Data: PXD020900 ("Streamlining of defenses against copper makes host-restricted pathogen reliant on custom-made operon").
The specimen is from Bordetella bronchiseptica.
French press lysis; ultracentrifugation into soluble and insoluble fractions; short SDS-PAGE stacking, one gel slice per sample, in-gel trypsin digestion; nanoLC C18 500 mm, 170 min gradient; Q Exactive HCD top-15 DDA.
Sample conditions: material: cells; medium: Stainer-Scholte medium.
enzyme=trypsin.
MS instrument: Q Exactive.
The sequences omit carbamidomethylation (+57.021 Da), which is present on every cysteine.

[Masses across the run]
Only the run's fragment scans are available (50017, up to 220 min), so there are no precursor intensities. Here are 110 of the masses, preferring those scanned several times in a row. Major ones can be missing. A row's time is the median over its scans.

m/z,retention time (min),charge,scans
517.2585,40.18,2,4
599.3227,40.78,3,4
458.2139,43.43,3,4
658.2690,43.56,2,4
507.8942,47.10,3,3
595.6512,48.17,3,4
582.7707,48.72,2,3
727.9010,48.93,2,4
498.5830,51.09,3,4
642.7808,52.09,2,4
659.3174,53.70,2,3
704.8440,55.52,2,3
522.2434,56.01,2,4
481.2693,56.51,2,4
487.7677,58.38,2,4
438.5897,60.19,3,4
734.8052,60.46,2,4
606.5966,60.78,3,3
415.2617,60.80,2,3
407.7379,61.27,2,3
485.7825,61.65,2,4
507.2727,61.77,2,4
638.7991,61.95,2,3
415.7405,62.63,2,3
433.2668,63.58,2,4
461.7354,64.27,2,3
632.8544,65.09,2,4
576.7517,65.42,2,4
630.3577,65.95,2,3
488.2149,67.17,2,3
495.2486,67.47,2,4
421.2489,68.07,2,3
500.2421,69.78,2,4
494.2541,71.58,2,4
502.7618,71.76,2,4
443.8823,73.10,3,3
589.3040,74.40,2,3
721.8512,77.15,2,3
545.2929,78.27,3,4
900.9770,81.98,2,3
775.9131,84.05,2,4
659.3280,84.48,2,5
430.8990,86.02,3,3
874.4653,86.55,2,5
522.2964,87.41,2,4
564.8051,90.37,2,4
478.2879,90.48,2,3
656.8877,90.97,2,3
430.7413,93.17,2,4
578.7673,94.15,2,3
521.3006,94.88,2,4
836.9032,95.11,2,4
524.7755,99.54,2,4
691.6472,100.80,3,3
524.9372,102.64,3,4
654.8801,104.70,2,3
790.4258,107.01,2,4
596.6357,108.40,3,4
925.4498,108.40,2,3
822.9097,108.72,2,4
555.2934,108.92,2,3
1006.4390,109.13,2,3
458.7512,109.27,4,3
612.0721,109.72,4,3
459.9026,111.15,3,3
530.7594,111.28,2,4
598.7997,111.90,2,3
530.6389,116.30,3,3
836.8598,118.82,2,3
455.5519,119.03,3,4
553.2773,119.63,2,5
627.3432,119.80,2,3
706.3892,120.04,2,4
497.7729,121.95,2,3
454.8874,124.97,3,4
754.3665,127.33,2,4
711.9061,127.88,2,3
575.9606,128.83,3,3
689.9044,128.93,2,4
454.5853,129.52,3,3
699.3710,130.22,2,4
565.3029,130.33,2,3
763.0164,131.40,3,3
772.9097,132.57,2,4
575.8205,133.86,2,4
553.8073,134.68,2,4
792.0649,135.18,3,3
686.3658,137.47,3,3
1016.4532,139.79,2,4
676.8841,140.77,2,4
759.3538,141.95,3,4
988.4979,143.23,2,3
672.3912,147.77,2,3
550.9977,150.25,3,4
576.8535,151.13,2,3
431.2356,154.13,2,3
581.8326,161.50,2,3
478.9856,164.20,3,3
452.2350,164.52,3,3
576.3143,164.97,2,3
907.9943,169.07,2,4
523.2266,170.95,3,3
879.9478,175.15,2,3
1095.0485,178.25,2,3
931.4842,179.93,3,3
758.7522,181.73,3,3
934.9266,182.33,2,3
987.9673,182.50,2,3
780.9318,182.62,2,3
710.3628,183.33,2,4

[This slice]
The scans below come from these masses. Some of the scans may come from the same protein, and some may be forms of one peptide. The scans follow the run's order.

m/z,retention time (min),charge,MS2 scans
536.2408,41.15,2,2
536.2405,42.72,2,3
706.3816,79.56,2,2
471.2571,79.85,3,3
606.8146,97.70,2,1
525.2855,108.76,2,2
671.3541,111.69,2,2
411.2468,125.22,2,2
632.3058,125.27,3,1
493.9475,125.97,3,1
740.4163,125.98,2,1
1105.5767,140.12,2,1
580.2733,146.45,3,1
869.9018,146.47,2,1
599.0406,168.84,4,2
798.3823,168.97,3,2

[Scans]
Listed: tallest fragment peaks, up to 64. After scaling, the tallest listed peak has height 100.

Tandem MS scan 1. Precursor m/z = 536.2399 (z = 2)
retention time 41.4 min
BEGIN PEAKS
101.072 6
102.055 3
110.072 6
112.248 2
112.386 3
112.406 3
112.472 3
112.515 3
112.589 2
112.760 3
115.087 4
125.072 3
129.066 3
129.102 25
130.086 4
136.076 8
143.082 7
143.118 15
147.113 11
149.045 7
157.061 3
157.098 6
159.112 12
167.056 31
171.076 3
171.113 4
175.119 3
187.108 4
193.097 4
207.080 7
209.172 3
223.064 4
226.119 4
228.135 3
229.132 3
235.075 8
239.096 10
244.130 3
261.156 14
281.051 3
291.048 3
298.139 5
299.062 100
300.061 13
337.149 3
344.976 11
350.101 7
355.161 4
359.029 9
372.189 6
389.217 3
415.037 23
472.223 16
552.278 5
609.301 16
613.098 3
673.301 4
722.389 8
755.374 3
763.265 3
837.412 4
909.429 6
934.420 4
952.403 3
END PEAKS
Possible peptides:
1. M[Oxidation]SDLGYQNK	99%
Protein: Glutamate--cysteine ligase (gshA, Q7WES2)
Labelled peaks: 101.072 [Imm-Q] | 129.102 [y1-H2O] | 130.086 [y1-NH3] | 136.076 [Imm-Y] | 147.113 [y1] | 171.076 [b2-CH4SO] | 207.080 [a2] | 235.075 [b2] | 244.130 [y2-NH3] | 261.156 [y2] | 350.101 [b3] | 372.189 [y3-NH3] | 389.217 [y3] | 552.278 [y4] | 609.301 [y5] | 722.389 [y6] | 837.412 [y7]

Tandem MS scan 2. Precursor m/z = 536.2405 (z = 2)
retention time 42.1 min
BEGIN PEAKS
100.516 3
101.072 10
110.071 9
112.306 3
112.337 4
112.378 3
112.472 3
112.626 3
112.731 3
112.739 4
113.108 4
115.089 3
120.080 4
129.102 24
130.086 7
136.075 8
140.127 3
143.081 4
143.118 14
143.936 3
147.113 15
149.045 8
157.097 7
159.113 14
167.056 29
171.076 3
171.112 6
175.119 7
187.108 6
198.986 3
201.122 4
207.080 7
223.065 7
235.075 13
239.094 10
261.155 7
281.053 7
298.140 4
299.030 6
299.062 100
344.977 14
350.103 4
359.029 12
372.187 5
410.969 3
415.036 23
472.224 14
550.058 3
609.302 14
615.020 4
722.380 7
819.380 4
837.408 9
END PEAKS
The same precursor as scan 1. Shared peaks include that scan's b2, b3, y1, y2, y5, y6 and y7.
Possible peptides:
1. M[Oxidation]SDLGYQNK	99%
Protein: Glutamate--cysteine ligase (gshA, Q7WES2)
Labelled peaks: 101.072 [Imm-Q] | 129.102 [y1-H2O] | 130.086 [y1-NH3] | 136.075 [Imm-Y] | 147.113 [y1] | 171.076 [b2-CH4SO] | 207.080 [a2] | 235.075 [b2] | 261.155 [y2] | 350.103 [b3] | 372.187 [y3-NH3] | 609.302 [y5] | 722.380 [y6] | 837.408 [y7]

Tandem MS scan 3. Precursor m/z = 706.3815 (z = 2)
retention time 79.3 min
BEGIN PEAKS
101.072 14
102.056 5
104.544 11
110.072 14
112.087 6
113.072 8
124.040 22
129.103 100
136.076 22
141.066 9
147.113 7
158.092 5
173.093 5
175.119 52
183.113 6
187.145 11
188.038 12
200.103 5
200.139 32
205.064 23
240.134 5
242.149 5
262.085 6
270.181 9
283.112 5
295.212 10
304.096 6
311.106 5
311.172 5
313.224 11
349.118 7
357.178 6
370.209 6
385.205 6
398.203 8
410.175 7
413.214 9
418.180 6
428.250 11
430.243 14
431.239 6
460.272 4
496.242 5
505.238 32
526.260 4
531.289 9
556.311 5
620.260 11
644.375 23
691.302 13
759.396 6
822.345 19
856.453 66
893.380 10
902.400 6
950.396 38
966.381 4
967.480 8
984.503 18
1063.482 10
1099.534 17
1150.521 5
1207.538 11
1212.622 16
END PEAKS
Possible peptides:
1. AKLDQPDLTPSAR	99%
Protein: Glutamate--cysteine ligase (gshA, Q7WES2)
Labelled peaks: 101.072 [Imm-Q] | 112.087 [Imm-R-NH3] | 158.092 [y1-NH3] | 175.119 [y1] | 183.113 [b2-NH3] | 200.139 [b2] | 295.212 [b3-H2O] | 313.224 [b3] | 357.178 [internal-LDQ] | 413.214 [y4-NH3] | 428.250 [b4] | 430.243 [y4] | 531.289 [y5] | 556.311 [b5] | 644.375 [y6] | 759.396 [y7] | 856.453 [y8] | 967.480 [y9-NH3] | 984.503 [y9] | 1099.534 [y10] | 1212.622 [y11]
Looks chimeric with: GM[Oxidation]GSLGAMADGSADR, charge 2, m/z 706.30; its peaks: 205.064 [b2] | 262.085 [b3] | 349.118 [b4] | 505.238 [y5] | 620.260 [y6] | 691.302 [y7] | 822.345 [y8] | 893.380 [y9] | 950.396 [y10] | 1063.482 [y11] | 1150.521 [y12] | 1207.538 [y13]

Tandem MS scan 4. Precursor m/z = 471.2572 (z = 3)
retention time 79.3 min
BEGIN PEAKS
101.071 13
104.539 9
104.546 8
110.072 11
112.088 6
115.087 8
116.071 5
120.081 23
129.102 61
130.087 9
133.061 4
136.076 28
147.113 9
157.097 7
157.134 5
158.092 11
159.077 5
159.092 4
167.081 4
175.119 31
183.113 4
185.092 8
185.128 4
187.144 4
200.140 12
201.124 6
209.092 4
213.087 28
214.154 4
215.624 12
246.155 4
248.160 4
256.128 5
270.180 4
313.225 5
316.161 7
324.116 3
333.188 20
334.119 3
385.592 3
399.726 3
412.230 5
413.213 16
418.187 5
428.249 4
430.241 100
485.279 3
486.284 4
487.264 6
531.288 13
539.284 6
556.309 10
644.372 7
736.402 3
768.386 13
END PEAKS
The same neutral mass as scan 3, in a different charge state and at about the same time. Recurring here: that scan's b2, b3, b4, b5, y1, y4, y5 and y6.
Possible peptides:
1. AKLDQPDLTPSAR	98%
Protein: Glutamate--cysteine ligase (gshA, Q7WES2)
Labelled peaks: 101.071 [Imm-Q] | 112.088 [Imm-R-NH3] | 157.097 [internal-PS-CO] | 158.092 [y1-NH3] | 159.077 [internal-SA] | 167.081 [internal-PS-H2O] | 175.119 [y1] | 183.113 [b2-NH3] | 185.092 [internal-PS] | 200.140 [b2] | 213.087 [internal-PD] | 215.624 [y4++] | 246.155 [y2] | 256.128 [internal-PSA] | 313.225 [b3] | 316.161 [y3-NH3] | 333.188 [y3] | 412.230 [y4-H2O] | 413.213 [y4-NH3] | 428.249 [b4] | 430.241 [y4] | 531.288 [y5] | 539.284 [b5-NH3] | 556.309 [b5] | 644.372 [y6] | 768.386 [b7]

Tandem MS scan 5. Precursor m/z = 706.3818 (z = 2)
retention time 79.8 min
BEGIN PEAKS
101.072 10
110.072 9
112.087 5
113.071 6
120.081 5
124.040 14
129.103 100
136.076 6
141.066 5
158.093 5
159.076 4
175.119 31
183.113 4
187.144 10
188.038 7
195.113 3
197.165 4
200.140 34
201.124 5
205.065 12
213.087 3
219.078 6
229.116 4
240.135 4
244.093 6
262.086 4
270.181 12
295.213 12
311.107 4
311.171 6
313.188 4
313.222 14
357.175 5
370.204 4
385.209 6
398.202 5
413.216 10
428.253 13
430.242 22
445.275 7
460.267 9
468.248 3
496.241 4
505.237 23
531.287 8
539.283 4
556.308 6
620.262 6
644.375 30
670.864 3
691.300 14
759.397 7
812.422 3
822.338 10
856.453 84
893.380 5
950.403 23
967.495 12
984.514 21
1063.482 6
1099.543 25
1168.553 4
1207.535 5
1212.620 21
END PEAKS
The same precursor as scan 3. Shared peaks include scan 3's y4, y5, y6, y7, y8, y9, y10 and y11.
Possible peptides:
1. AKLDQPDLTPSAR	99%
Protein: Glutamate--cysteine ligase (gshA, Q7WES2)
Labelled peaks: 101.072 [Imm-Q] | 112.087 [Imm-R-NH3] | 141.066 [internal-SA-H2O] | 158.093 [y1-NH3] | 159.076 [internal-SA] | 175.119 [y1] | 183.113 [b2-NH3] | 200.140 [b2] | 213.087 [internal-PD] | 244.093 [internal-DQ] | 295.213 [b3-H2O] | 313.222 [b3] | 357.175 [internal-LDQ] | 413.216 [y4-NH3] | 428.253 [b4] | 430.242 [y4] | 531.287 [y5] | 539.283 [b5-NH3] | 556.308 [b5] | 644.375 [y6] | 670.864 [y12++] | 759.397 [y7] | 856.453 [y8] | 967.495 [y9-NH3] | 984.514 [y9] | 1099.543 [y10] | 1212.620 [y11]
Looks chimeric with: GM[Oxidation]GSLGAMADGSADR, charge 2, m/z 706.30; its peaks: 205.065 [b2] | 262.086 [b3] | 505.237 [y5] | 620.262 [y6] | 691.300 [y7] | 822.338 [y8] | 893.380 [y9] | 950.403 [y10] | 1063.482 [y11] | 1207.535 [y13]

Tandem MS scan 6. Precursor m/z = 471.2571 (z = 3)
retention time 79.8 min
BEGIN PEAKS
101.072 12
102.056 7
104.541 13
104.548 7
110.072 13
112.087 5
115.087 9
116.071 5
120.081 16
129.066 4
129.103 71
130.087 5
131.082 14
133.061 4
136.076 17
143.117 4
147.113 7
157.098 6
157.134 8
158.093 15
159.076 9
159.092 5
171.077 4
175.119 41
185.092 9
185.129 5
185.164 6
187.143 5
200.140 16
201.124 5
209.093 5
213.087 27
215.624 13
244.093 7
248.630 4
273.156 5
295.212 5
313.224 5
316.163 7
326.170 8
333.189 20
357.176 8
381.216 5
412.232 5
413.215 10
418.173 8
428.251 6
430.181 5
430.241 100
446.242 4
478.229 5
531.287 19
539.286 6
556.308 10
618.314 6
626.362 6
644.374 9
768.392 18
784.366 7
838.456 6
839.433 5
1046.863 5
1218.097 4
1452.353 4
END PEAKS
Same precursor as scan 4. Shared peaks include that scan's b5, b7, y1, y3, y4, y4++, y5 and y6.
Possible peptides:
1. AKLDQPDLTPSAR	98%
Protein: Glutamate--cysteine ligase (gshA, Q7WES2)
Labelled peaks: 101.072 [Imm-Q] | 112.087 [Imm-R-NH3] | 131.082 [internal-SA-CO] | 157.098 [internal-PS-CO] | 158.093 [y1-NH3] | 159.076 [internal-SA] | 175.119 [y1] | 185.092 [internal-PS] | 200.140 [b2] | 213.087 [internal-PD] | 215.624 [y4++] | 244.093 [internal-DQ] | 295.212 [b3-H2O] | 313.224 [b3] | 316.163 [y3-NH3] | 326.170 [internal-PDL] | 333.189 [y3] | 357.176 [internal-LDQ] | 412.232 [y4-H2O] | 413.215 [y4-NH3] | 428.251 [b4] | 430.241 [y4] | 531.287 [y5] | 539.286 [b5-NH3] | 556.308 [b5] | 626.362 [y6-H2O] | 644.374 [y6] | 768.392 [b7] | 839.433 [y8-NH3]

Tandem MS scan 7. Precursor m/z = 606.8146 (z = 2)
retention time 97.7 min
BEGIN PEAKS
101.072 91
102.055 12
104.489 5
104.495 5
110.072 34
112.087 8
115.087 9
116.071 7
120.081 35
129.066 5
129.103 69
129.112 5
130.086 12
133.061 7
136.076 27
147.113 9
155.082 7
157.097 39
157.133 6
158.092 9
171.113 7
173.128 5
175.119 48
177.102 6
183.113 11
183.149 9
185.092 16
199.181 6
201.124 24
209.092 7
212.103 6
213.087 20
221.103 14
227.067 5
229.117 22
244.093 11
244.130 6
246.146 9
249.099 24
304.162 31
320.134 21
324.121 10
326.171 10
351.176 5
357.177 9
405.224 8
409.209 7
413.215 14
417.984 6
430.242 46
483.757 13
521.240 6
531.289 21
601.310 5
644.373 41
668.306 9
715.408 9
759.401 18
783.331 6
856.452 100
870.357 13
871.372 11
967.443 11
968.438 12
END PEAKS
Against scan 3, the neutral mass is about 199.13 Da lighter. Recurring here: that scan's y1, y4, y5, y6, y7 and y8. Shifted by that mass: that scan's b4 to 229.117 (b2 here), b5 to 357.177 (b3 here).
Possible peptides:
1. LDQPDLTPSAR	99%
Protein: Glutamate--cysteine ligase (gshA, Q7WES2)
Labelled peaks: 101.072 [Imm-Q] | 112.087 [Imm-R-NH3] | 129.112 [Imm-R] | 158.092 [y1-NH3] | 175.119 [y1] | 201.124 [a2] | 229.117 [b2] | 326.171 [internal-PDL] | 357.177 [b3] | 413.215 [y4-NH3] | 430.242 [y4] | 483.757 [y9-H2O++] | 531.289 [y5] | 644.373 [y6] | 759.401 [y7] | 856.452 [y8]

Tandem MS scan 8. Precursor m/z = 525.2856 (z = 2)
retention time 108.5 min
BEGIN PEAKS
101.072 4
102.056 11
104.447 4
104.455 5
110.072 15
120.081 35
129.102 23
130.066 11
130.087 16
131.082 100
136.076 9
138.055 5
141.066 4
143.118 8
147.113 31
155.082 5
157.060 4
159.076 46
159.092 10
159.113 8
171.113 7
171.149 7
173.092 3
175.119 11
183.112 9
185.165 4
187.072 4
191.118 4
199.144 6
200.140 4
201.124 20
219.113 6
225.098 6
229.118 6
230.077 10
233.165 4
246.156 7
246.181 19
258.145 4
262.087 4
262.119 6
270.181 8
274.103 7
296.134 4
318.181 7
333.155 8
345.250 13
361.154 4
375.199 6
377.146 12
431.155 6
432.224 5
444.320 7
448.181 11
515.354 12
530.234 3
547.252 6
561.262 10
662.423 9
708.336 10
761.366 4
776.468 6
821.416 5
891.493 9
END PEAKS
Possible peptides:
1. SADNFAVVVK	99%
Protein: Glutamate--cysteine ligase (gshA, Q7WES2)
Labelled peaks: 120.081 [Imm-F] | 129.102 [y1-H2O] | 130.087 [y1-NH3] | 131.082 [a2] | 141.066 [b2-H2O] | 143.118 [internal-AV-CO] | 147.113 [y1] | 159.076 [b2] | 171.113 [internal-AV] | 171.149 [internal-VV-CO] | 187.072 [internal-AD] | 191.118 [internal-FA-CO] | 199.144 [internal-VV] | 219.113 [internal-FA] | 230.077 [internal-DN] | 246.181 [y2] | 262.119 [internal-NF] | 270.181 [internal-AVV] | 274.103 [b3] | 318.181 [internal-FAV] | 333.155 [internal-NFA] | 345.250 [y3] | 377.146 [internal-DNF] | 432.224 [internal-NFAV] | 444.320 [y4] | 448.181 [internal-ADNF] | 515.354 [y5] | 662.423 [y6] | 776.468 [y7] | 891.493 [y8]

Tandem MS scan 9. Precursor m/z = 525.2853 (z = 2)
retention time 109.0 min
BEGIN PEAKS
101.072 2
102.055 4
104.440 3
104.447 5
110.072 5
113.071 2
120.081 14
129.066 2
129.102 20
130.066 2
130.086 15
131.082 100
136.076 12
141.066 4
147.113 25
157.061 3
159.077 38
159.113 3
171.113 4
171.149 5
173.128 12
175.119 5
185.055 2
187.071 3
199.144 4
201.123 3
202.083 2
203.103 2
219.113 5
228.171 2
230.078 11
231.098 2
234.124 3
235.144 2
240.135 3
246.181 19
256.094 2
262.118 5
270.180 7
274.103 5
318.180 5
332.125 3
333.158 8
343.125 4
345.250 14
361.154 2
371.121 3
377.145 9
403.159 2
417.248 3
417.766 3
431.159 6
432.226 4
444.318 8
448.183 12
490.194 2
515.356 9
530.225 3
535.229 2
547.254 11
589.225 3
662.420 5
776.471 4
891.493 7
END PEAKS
Same precursor as scan 8. Recurring here: that scan's y1, y2, y3, y4, y5, y6, y7 and y8.
Possible peptides:
1. SADNFAVVVK	99%
Protein: Glutamate--cysteine ligase (gshA, Q7WES2)
Labelled peaks: 120.081 [Imm-F] | 129.102 [y1-H2O] | 130.086 [y1-NH3] | 131.082 [a2] | 141.066 [b2-H2O] | 147.113 [y1] | 159.077 [b2] | 171.113 [internal-AV] | 171.149 [internal-VV-CO] | 187.071 [internal-AD] | 199.144 [internal-VV] | 202.083 [internal-DN-CO] | 219.113 [internal-FA] | 228.171 [y2-H2O] | 230.078 [internal-DN] | 234.124 [internal-NF-CO] | 246.181 [y2] | 256.094 [b3-H2O] | 262.118 [internal-NF] | 270.180 [internal-AVV] | 274.103 [b3] | 318.180 [internal-FAV] | 333.158 [internal-NFA] | 345.250 [y3] | 371.121 [b4-NH3] | 377.145 [internal-DNF] | 417.248 [internal-FAVV] | 432.226 [internal-NFAV] | 444.318 [y4] | 448.183 [internal-ADNF] | 515.356 [y5] | 589.225 [b6-NH3] | 662.420 [y6] | 776.471 [y7] | 891.493 [y8]

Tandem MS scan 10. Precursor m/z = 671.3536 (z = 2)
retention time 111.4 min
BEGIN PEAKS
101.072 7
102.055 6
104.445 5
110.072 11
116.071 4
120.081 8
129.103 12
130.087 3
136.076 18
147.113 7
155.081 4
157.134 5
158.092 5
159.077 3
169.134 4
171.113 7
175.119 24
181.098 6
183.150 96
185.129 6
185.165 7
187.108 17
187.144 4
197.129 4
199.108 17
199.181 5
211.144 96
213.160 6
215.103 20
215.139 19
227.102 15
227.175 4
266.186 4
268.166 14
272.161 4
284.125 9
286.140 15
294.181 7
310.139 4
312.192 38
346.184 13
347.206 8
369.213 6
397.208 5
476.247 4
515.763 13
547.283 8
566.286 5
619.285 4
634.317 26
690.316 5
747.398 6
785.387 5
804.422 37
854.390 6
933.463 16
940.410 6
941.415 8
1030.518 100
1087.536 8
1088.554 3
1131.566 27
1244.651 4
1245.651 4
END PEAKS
Possible peptides:
1. PLTPEGISAETAR	99%
Protein: Glutamate--cysteine ligase (gshA, Q7WES2)
Labelled peaks: 102.055 [Imm-E] | 158.092 [y1-NH3] | 159.077 [internal-SA] | 171.113 [internal-GI] | 175.119 [y1] | 181.098 [internal-TP-H2O] | 183.150 [a2] | 187.144 [internal-LT-CO] | 197.129 [internal-LT-H2O] | 199.108 [internal-TP] | 211.144 [b2] | 215.139 [internal-LT] | 227.102 [internal-PE] | 272.161 [internal-ISA] | 284.125 [internal-PEG] | 294.181 [b3-H2O] | 312.192 [b3] | 347.206 [y3] | 397.208 [internal-PEGI] | 476.247 [y4] | 515.763 [y10++] | 547.283 [y5] | 566.286 [y11++] | 634.317 [y6] | 747.398 [y7] | 804.422 [y8] | 933.463 [y9] | 1030.518 [y10] | 1131.566 [y11] | 1244.651 [y12] | 1245.651 [y12 isotope]

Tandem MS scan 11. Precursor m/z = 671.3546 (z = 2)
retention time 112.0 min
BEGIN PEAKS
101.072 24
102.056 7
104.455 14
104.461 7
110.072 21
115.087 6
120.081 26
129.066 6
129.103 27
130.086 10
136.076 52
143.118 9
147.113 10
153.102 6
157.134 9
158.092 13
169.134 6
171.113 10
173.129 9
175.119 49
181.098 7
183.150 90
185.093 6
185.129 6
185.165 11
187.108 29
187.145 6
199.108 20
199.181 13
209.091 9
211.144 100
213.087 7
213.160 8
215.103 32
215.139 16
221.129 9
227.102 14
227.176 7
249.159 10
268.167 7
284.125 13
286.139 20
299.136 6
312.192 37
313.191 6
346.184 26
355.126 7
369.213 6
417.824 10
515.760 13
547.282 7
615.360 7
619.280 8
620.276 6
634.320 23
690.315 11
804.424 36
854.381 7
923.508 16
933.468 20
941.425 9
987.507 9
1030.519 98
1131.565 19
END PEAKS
Same precursor as scan 10. The peaks in common include scan 10's y1, y5, y6, y8, y9, y10, y10++ and y11.
Possible peptides:
1. PLTPEGISAETAR	99%
Protein: Glutamate--cysteine ligase (gshA, Q7WES2)
Labelled peaks: 102.056 [Imm-E] | 143.118 [internal-GI-CO] | 158.092 [y1-NH3] | 171.113 [internal-GI] | 175.119 [y1] | 181.098 [internal-TP-H2O] | 183.150 [a2] | 187.145 [internal-LT-CO] | 199.108 [internal-TP] | 209.091 [internal-PE-H2O] | 211.144 [b2] | 215.139 [internal-LT] | 227.102 [internal-PE] | 284.125 [internal-PEG] | 312.192 [b3] | 515.760 [y10++] | 547.282 [y5] | 634.320 [y6] | 804.424 [y8] | 933.468 [y9] | 1030.519 [y10] | 1131.565 [y11]

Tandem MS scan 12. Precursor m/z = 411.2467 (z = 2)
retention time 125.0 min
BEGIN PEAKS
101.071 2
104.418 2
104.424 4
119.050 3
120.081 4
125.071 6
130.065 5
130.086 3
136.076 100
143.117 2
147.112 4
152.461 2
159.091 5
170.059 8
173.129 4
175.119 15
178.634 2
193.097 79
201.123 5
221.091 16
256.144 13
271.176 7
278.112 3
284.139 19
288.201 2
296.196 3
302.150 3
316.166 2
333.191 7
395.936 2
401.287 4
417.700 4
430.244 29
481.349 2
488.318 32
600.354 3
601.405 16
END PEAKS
Possible peptides:
1. GYISLIR	99%
Protein: Glutamate--cysteine ligase (gshA, Q7WES2)
Labelled peaks: 136.076 [Imm-Y] | 173.129 [internal-IS-CO] | 175.119 [y1] | 193.097 [a2] | 201.123 [internal-IS] | 221.091 [b2] | 271.176 [y2-NH3] | 288.201 [y2] | 316.166 [b3-H2O] | 401.287 [y3] | 488.318 [y4] | 601.405 [y5]

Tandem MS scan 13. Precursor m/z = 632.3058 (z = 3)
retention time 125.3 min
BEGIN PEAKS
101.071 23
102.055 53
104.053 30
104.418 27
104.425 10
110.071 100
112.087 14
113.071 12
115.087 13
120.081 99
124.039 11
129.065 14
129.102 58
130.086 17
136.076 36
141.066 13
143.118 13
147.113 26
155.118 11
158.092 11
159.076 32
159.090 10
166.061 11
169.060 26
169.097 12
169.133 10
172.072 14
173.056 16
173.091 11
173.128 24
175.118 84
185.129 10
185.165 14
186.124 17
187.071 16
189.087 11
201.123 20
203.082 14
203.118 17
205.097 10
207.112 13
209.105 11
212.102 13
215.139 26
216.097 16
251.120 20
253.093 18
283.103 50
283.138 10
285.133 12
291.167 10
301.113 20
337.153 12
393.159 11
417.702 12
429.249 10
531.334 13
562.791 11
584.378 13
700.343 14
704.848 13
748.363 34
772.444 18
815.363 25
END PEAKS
Possible peptides:
1. EGNVSFHDYSLDLSRR	90%
Protein: Glutamate--cysteine ligase (gshA, Q7WES2)
Labelled peaks: 102.055 [a1] | 110.071 [Imm-H] | 112.087 [Imm-R-NH3] | 120.081 [Imm-F] | 136.076 [Imm-Y] | 158.092 [y1-NH3] | 159.076 [a2] | 169.060 [b2-H2O] | 172.072 [internal-GN] | 173.128 [internal-SL-CO] | 175.118 [y1] | 187.071 [b2] | 201.123 [internal-SL] | 253.093 [internal-HD] | 283.103 [b3-H2O] | 285.133 [internal-FH] | 301.113 [b3] | 531.334 [y4] | 562.791 [y9++] | 704.848 [y11++] | 748.363 [y12++]

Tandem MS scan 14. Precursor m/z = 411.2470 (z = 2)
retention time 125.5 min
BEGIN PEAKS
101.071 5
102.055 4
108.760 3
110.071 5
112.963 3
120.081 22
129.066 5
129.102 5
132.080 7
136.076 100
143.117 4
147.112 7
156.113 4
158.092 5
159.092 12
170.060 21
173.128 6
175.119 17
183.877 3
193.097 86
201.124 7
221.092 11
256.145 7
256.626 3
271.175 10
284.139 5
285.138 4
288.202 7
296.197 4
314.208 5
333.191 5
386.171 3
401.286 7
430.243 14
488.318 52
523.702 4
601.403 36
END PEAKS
Same precursor as scan 12. Recurring here: scan 12's b2, y1, y2, y3, y4 and y5.
Possible peptides:
1. GYISLIR	99%
Protein: Glutamate--cysteine ligase (gshA, Q7WES2)
Labelled peaks: 136.076 [Imm-Y] | 158.092 [y1-NH3] | 173.128 [internal-IS-CO] | 175.119 [y1] | 193.097 [a2] | 201.124 [internal-IS] | 221.092 [b2] | 271.175 [y2-NH3] | 288.202 [y2] | 296.197 [internal-ISL-H2O] | 314.208 [internal-ISL] | 401.286 [y3] | 488.318 [y4] | 601.403 [y5]

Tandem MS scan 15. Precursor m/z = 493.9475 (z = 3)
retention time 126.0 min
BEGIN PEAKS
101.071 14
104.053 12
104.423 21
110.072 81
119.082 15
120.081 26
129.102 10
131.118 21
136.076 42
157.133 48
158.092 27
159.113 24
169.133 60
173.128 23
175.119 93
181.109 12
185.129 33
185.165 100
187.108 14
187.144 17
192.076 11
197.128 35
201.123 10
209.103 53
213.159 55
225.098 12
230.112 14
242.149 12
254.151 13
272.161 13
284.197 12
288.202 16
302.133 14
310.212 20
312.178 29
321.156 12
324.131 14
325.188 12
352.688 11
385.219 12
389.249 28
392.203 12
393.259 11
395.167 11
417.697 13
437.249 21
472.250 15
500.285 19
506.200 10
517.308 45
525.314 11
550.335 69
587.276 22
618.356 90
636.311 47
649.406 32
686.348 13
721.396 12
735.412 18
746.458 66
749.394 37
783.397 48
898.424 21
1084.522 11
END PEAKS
Possible peptides:
1. LQAHADLLTQTLR	99%
Protein: Glutamate--cysteine ligase (gshA, Q7WES2)
Labelled peaks: 101.071 [Imm-Q] | 110.072 [Imm-H] | 158.092 [y1-NH3] | 175.119 [y1] | 242.149 [b2] | 288.202 [y2] | 324.131 [internal-HAD] | 389.249 [y3] | 395.167 [internal-AHAD] | 500.285 [y4-NH3] | 517.308 [y4] | 618.356 [y5] | 636.311 [b6] | 721.396 [a7] | 749.394 [b7]
Looks chimeric with: VLALSVDPVDSHTK, charge 3, m/z 494.27; its peaks: 213.159 [b2] | 284.197 [b3] | 385.219 [y3] | 472.250 [y4] | 587.276 [y5] | 686.348 [y6] | 783.397 [y7] | 898.424 [y8] | 1084.522 [y10]

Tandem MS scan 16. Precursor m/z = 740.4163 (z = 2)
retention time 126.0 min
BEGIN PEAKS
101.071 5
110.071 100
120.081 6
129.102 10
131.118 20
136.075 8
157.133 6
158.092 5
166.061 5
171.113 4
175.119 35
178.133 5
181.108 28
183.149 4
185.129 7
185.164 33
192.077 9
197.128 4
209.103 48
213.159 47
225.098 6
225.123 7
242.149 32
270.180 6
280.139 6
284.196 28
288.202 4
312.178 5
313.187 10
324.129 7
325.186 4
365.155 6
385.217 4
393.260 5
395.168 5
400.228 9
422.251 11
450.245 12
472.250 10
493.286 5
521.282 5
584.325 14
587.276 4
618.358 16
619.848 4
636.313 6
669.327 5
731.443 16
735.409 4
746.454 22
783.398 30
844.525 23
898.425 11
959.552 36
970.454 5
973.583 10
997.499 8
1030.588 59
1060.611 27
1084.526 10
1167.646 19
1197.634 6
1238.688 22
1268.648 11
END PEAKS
Same neutral mass as scan 15, at another charge and at about the same time. Recurring here: scan 15's b2, b6, y1, y2 and y5.
Possible peptides:
1. LQAHADLLTQTLR	99%
Protein: Glutamate--cysteine ligase (gshA, Q7WES2)
Labelled peaks: 101.071 [Imm-Q] | 110.071 [Imm-H] | 158.092 [y1-NH3] | 175.119 [y1] | 181.108 [internal-AH-CO] | 209.103 [internal-AH] | 225.123 [b2-NH3] | 242.149 [b2] | 280.139 [internal-AHA] | 288.202 [y2] | 313.187 [b3] | 324.129 [internal-HAD] | 395.168 [internal-AHAD] | 422.251 [a4] | 450.245 [b4] | 493.286 [a5] | 521.282 [b5] | 584.325 [y10++] | 618.358 [y5] | 619.848 [y11++] | 636.313 [b6] | 731.443 [y6] | 844.525 [y7] | 959.552 [y8] | 1030.588 [y9] | 1167.646 [y10] | 1238.688 [y11]
Looks chimeric with: VLALSVDPVDSHTK, charge 2, m/z 740.90; its peaks: 213.159 [b2] | 284.196 [b3] | 385.217 [y3] | 472.250 [y4] | 587.276 [y5] | 783.398 [y7] | 898.425 [y8] | 997.499 [y9] | 1084.526 [y10] | 1268.648 [y12]

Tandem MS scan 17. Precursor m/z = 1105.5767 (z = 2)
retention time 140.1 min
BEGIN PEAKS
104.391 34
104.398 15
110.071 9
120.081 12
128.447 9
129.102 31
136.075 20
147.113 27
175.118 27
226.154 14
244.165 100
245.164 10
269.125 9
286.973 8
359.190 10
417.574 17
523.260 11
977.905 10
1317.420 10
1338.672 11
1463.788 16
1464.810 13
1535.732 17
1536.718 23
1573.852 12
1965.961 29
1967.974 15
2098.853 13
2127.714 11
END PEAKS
Possible peptides: unidentified

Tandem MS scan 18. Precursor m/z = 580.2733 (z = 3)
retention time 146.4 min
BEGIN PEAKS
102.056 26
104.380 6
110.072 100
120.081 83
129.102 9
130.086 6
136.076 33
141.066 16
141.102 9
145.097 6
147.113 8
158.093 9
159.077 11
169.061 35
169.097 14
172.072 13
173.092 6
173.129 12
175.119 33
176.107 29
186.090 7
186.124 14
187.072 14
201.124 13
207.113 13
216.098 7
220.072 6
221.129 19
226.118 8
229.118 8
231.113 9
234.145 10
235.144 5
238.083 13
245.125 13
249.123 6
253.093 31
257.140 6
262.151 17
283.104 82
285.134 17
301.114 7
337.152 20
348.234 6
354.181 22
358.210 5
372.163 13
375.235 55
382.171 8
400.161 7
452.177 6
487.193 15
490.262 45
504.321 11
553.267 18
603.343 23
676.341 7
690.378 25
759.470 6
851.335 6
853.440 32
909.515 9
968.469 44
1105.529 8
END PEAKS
Against scan 13, this peptide measures about 156.10 Da lighter. Shared peaks include that scan's b2, b3 and y1. Moved by the same mass: that scan's y4 to 375.235 (y3 here).
Possible peptides:
1. EGNVSFHDYSLDLSR	99%
Protein: Glutamate--cysteine ligase (gshA, Q7WES2)
Labelled peaks: 102.056 [a1] | 110.072 [Imm-H] | 120.081 [Imm-F] | 136.076 [Imm-Y] | 158.093 [y1-NH3] | 159.077 [a2] | 169.061 [b2-H2O] | 172.072 [internal-GN] | 173.129 [internal-SL-CO] | 175.119 [y1] | 187.072 [b2] | 201.124 [internal-SL] | 229.118 [internal-LD] | 245.125 [y2-NH3] | 253.093 [internal-HD] | 257.140 [internal-FH-CO] | 262.151 [y2] | 283.104 [b3-H2O] | 285.134 [internal-FH] | 301.114 [b3] | 358.210 [y3-NH3] | 372.163 [internal-SFH] | 375.235 [y3] | 382.171 [b4-H2O] | 400.161 [internal-FHD] | 487.193 [internal-SFHD] | 490.262 [y4] | 553.267 [y9++] | 603.343 [y5] | 690.378 [y6] | 853.440 [y7] | 968.469 [y8] | 1105.529 [y9]

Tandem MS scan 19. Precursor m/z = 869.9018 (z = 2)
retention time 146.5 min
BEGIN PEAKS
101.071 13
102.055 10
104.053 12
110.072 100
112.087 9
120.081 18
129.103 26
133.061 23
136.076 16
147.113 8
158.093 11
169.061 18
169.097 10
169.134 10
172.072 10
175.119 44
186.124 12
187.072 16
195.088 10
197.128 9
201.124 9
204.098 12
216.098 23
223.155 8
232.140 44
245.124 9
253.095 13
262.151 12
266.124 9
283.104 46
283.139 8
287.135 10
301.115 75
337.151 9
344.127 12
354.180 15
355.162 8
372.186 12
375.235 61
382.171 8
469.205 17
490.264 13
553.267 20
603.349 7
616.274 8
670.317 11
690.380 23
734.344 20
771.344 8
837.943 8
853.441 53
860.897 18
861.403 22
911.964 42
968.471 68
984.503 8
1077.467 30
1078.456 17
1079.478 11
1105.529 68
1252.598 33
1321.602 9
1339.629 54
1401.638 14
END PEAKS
Same neutral mass as scan 18, at another charge and at about the same time. Shared peaks include scan 18's y3, y4, y5, y6, y7, y8, y9 and y9++.
Possible peptides:
1. EGNVSFHDYSLDLSR	99%
Protein: Glutamate--cysteine ligase (gshA, Q7WES2)
Labelled peaks: 102.055 [a1] | 110.072 [Imm-H] | 112.087 [Imm-R-NH3] | 120.081 [Imm-F] | 136.076 [Imm-Y] | 158.093 [y1-NH3] | 169.061 [b2-H2O] | 172.072 [internal-GN] | 175.119 [y1] | 187.072 [b2] | 201.124 [internal-SL] | 245.124 [y2-NH3] | 253.095 [internal-HD] | 262.151 [y2] | 283.104 [b3-H2O] | 301.115 [b3] | 375.235 [y3] | 382.171 [b4-H2O] | 469.205 [b5-H2O] | 490.264 [y4] | 553.267 [y9++] | 603.349 [y5] | 616.274 [b6-H2O] | 670.317 [y11++] | 690.380 [y6] | 771.344 [b7] | 853.441 [y7] | 860.897 [prec-H2O++] | 861.403 [prec-H2O++ isotope] | 968.471 [y8] | 1105.529 [y9] | 1252.598 [y10] | 1339.629 [y11]

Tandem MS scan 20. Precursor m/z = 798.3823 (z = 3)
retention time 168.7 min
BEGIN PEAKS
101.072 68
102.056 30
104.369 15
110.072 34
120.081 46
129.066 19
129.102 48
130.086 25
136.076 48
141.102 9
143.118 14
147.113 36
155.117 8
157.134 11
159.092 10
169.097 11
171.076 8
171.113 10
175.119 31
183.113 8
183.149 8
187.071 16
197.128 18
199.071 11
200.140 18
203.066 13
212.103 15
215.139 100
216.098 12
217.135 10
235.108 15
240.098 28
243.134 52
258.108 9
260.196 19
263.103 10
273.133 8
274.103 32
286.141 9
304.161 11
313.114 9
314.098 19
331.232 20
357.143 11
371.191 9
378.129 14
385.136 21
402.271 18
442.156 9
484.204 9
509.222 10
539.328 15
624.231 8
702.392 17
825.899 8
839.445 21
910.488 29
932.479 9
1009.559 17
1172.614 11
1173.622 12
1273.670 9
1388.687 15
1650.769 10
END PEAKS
Possible peptides:
1. LEQSDAVDFDTYVAHYHAALK	99%
Protein: Glutamate--cysteine ligase (gshA, Q7WES2)
Labelled peaks: 101.072 [Imm-Q] | 102.056 [Imm-E] | 110.072 [Imm-H] | 120.081 [Imm-F] | 129.102 [y1-H2O] | 130.086 [y1-NH3] | 136.076 [Imm-Y] | 143.118 [internal-AV-CO] | 147.113 [y1] | 171.113 [internal-AV] | 187.071 [internal-DA] | 203.066 [internal-SD] | 215.139 [a2] | 216.098 [internal-QS] | 235.108 [internal-DF-CO] | 240.098 [internal-EQ-H2O] | 243.134 [b2] | 258.108 [internal-EQ] | 260.196 [y2] | 263.103 [internal-DF] | 274.103 [internal-SDA] | 286.141 [internal-DAV] | 331.232 [y3] | 371.191 [b3] | 378.129 [internal-DFD] | 402.271 [y4] | 509.222 [internal-AHYH] | 539.328 [y5] | 702.392 [y6] | 825.899 [y14++] | 839.445 [y7] | 910.488 [y8] | 1009.559 [y9] | 1172.614 [y10] | 1173.622 [y10 isotope] | 1273.670 [y11] | 1388.687 [y12] | 1650.769 [y14]

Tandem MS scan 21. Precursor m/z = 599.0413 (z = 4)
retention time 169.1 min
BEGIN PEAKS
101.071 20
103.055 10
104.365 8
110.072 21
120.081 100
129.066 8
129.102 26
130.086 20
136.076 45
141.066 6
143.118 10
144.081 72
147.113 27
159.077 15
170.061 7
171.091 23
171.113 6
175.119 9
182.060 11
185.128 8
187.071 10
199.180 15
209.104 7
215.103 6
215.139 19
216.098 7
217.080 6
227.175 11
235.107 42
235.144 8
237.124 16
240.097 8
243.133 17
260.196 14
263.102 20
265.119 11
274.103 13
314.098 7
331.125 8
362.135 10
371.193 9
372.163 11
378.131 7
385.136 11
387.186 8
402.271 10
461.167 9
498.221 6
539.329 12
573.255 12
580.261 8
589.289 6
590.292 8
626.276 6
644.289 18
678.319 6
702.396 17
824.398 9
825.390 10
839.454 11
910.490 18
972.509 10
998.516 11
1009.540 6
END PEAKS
Same neutral mass as scan 20, at another charge and at about the same time. Shared peaks include that scan's b3, y1, y2, y4, y5, y6, y7 and y8.
Possible peptides:
1. LEQSDAVDFDTYVAHYHAALK	99%
Protein: Glutamate--cysteine ligase (gshA, Q7WES2)
Labelled peaks: 101.071 [Imm-Q] | 110.072 [Imm-H] | 120.081 [Imm-F] | 129.102 [y1-H2O] | 130.086 [y1-NH3] | 136.076 [Imm-Y] | 143.118 [internal-AV-CO] | 147.113 [y1] | 159.077 [internal-DA-CO] | 171.113 [internal-AV] | 185.128 [internal-AL] | 187.071 [internal-DA] | 209.104 [internal-AH] | 215.103 [internal-VD] | 215.139 [a2] | 216.098 [internal-QS] | 217.080 [internal-DT] | 235.107 [internal-DF-CO] | 237.124 [internal-TY-CO] | 243.133 [b2] | 260.196 [y2] | 263.102 [internal-DF] | 265.119 [internal-TY] | 274.103 [internal-SDA] | 331.125 [internal-QSD] | 371.193 [b3] | 378.131 [internal-DFD] | 402.271 [y4] | 539.329 [y5] | 573.255 [b5] | 626.276 [b6-H2O] | 644.289 [b6] | 702.396 [y6] | 839.454 [y7] | 910.490 [y8]

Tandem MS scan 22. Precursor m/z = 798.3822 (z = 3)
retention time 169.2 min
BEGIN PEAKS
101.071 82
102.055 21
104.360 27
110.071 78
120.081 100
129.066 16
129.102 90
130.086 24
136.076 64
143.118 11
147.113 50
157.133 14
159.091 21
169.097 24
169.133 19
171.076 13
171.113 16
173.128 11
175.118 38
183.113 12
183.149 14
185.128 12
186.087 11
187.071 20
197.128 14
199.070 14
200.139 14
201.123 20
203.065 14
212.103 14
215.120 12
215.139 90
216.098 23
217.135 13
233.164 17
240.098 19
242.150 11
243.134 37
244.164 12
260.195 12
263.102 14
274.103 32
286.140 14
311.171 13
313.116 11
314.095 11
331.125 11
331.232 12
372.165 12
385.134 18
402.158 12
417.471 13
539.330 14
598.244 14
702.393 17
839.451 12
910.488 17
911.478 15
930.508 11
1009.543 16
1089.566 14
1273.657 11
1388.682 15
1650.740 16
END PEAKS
Same precursor as scan 20. The peaks in common include that scan's y3, y5, y6, y7, y8, y9, y11 and y12.
Possible peptides:
1. LEQSDAVDFDTYVAHYHAALK	99%
Protein: Glutamate--cysteine ligase (gshA, Q7WES2)
Labelled peaks: 101.071 [Imm-Q] | 102.055 [Imm-E] | 110.071 [Imm-H] | 120.081 [Imm-F] | 129.102 [y1-H2O] | 130.086 [y1-NH3] | 136.076 [Imm-Y] | 147.113 [y1] | 215.139 [a2] | 243.134 [b2] | 260.195 [y2] | 274.103 [internal-SDA] | 286.140 [internal-DAV] | 313.116 [internal-QSD-H2O] | 331.125 [internal-QSD] | 331.232 [y3] | 372.165 [internal-AHY] | 402.158 [internal-QSDA] | 539.330 [y5] | 702.393 [y6] | 839.451 [y7] | 910.488 [y8] | 1009.543 [y9] | 1273.657 [y11] | 1388.682 [y12]

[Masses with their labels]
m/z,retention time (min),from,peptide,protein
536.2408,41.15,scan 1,M[Oxidation]SDLGYQNK,gshA
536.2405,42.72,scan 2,M[Oxidation]SDLGYQNK,gshA
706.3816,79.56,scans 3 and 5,AKLDQPDLTPSAR,gshA
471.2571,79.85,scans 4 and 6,AKLDQPDLTPSAR,gshA
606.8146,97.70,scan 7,LDQPDLTPSAR,gshA
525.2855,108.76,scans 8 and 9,SADNFAVVVK,gshA
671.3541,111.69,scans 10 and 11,PLTPEGISAETAR,gshA
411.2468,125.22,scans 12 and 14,GYISLIR,gshA
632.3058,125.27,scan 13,EGNVSFHDYSLDLSRR,gshA
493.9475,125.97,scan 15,LQAHADLLTQTLR,gshA
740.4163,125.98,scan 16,LQAHADLLTQTLR,gshA
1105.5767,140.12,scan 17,unknown,-
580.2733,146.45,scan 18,EGNVSFHDYSLDLSR,gshA
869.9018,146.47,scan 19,EGNVSFHDYSLDLSR,gshA
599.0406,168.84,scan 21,LEQSDAVDFDTYVAHYHAALK,gshA
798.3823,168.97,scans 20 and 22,LEQSDAVDFDTYVAHYHAALK,gshA

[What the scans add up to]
- Scans 1, 2, 3, 4, 5, 6, 7, 8, 9, 10, 11, 12, 13, 14, 15, 16, 18, 19, 20, 21 and 22: 10 peptides of Glutamate--cysteine ligase (gshA, Q7WES2). These scans cover residues 12-24, 177-183, 232-240, 332-344, 370-379, 433-445, 452-467 and 499-519 of its 527 residues.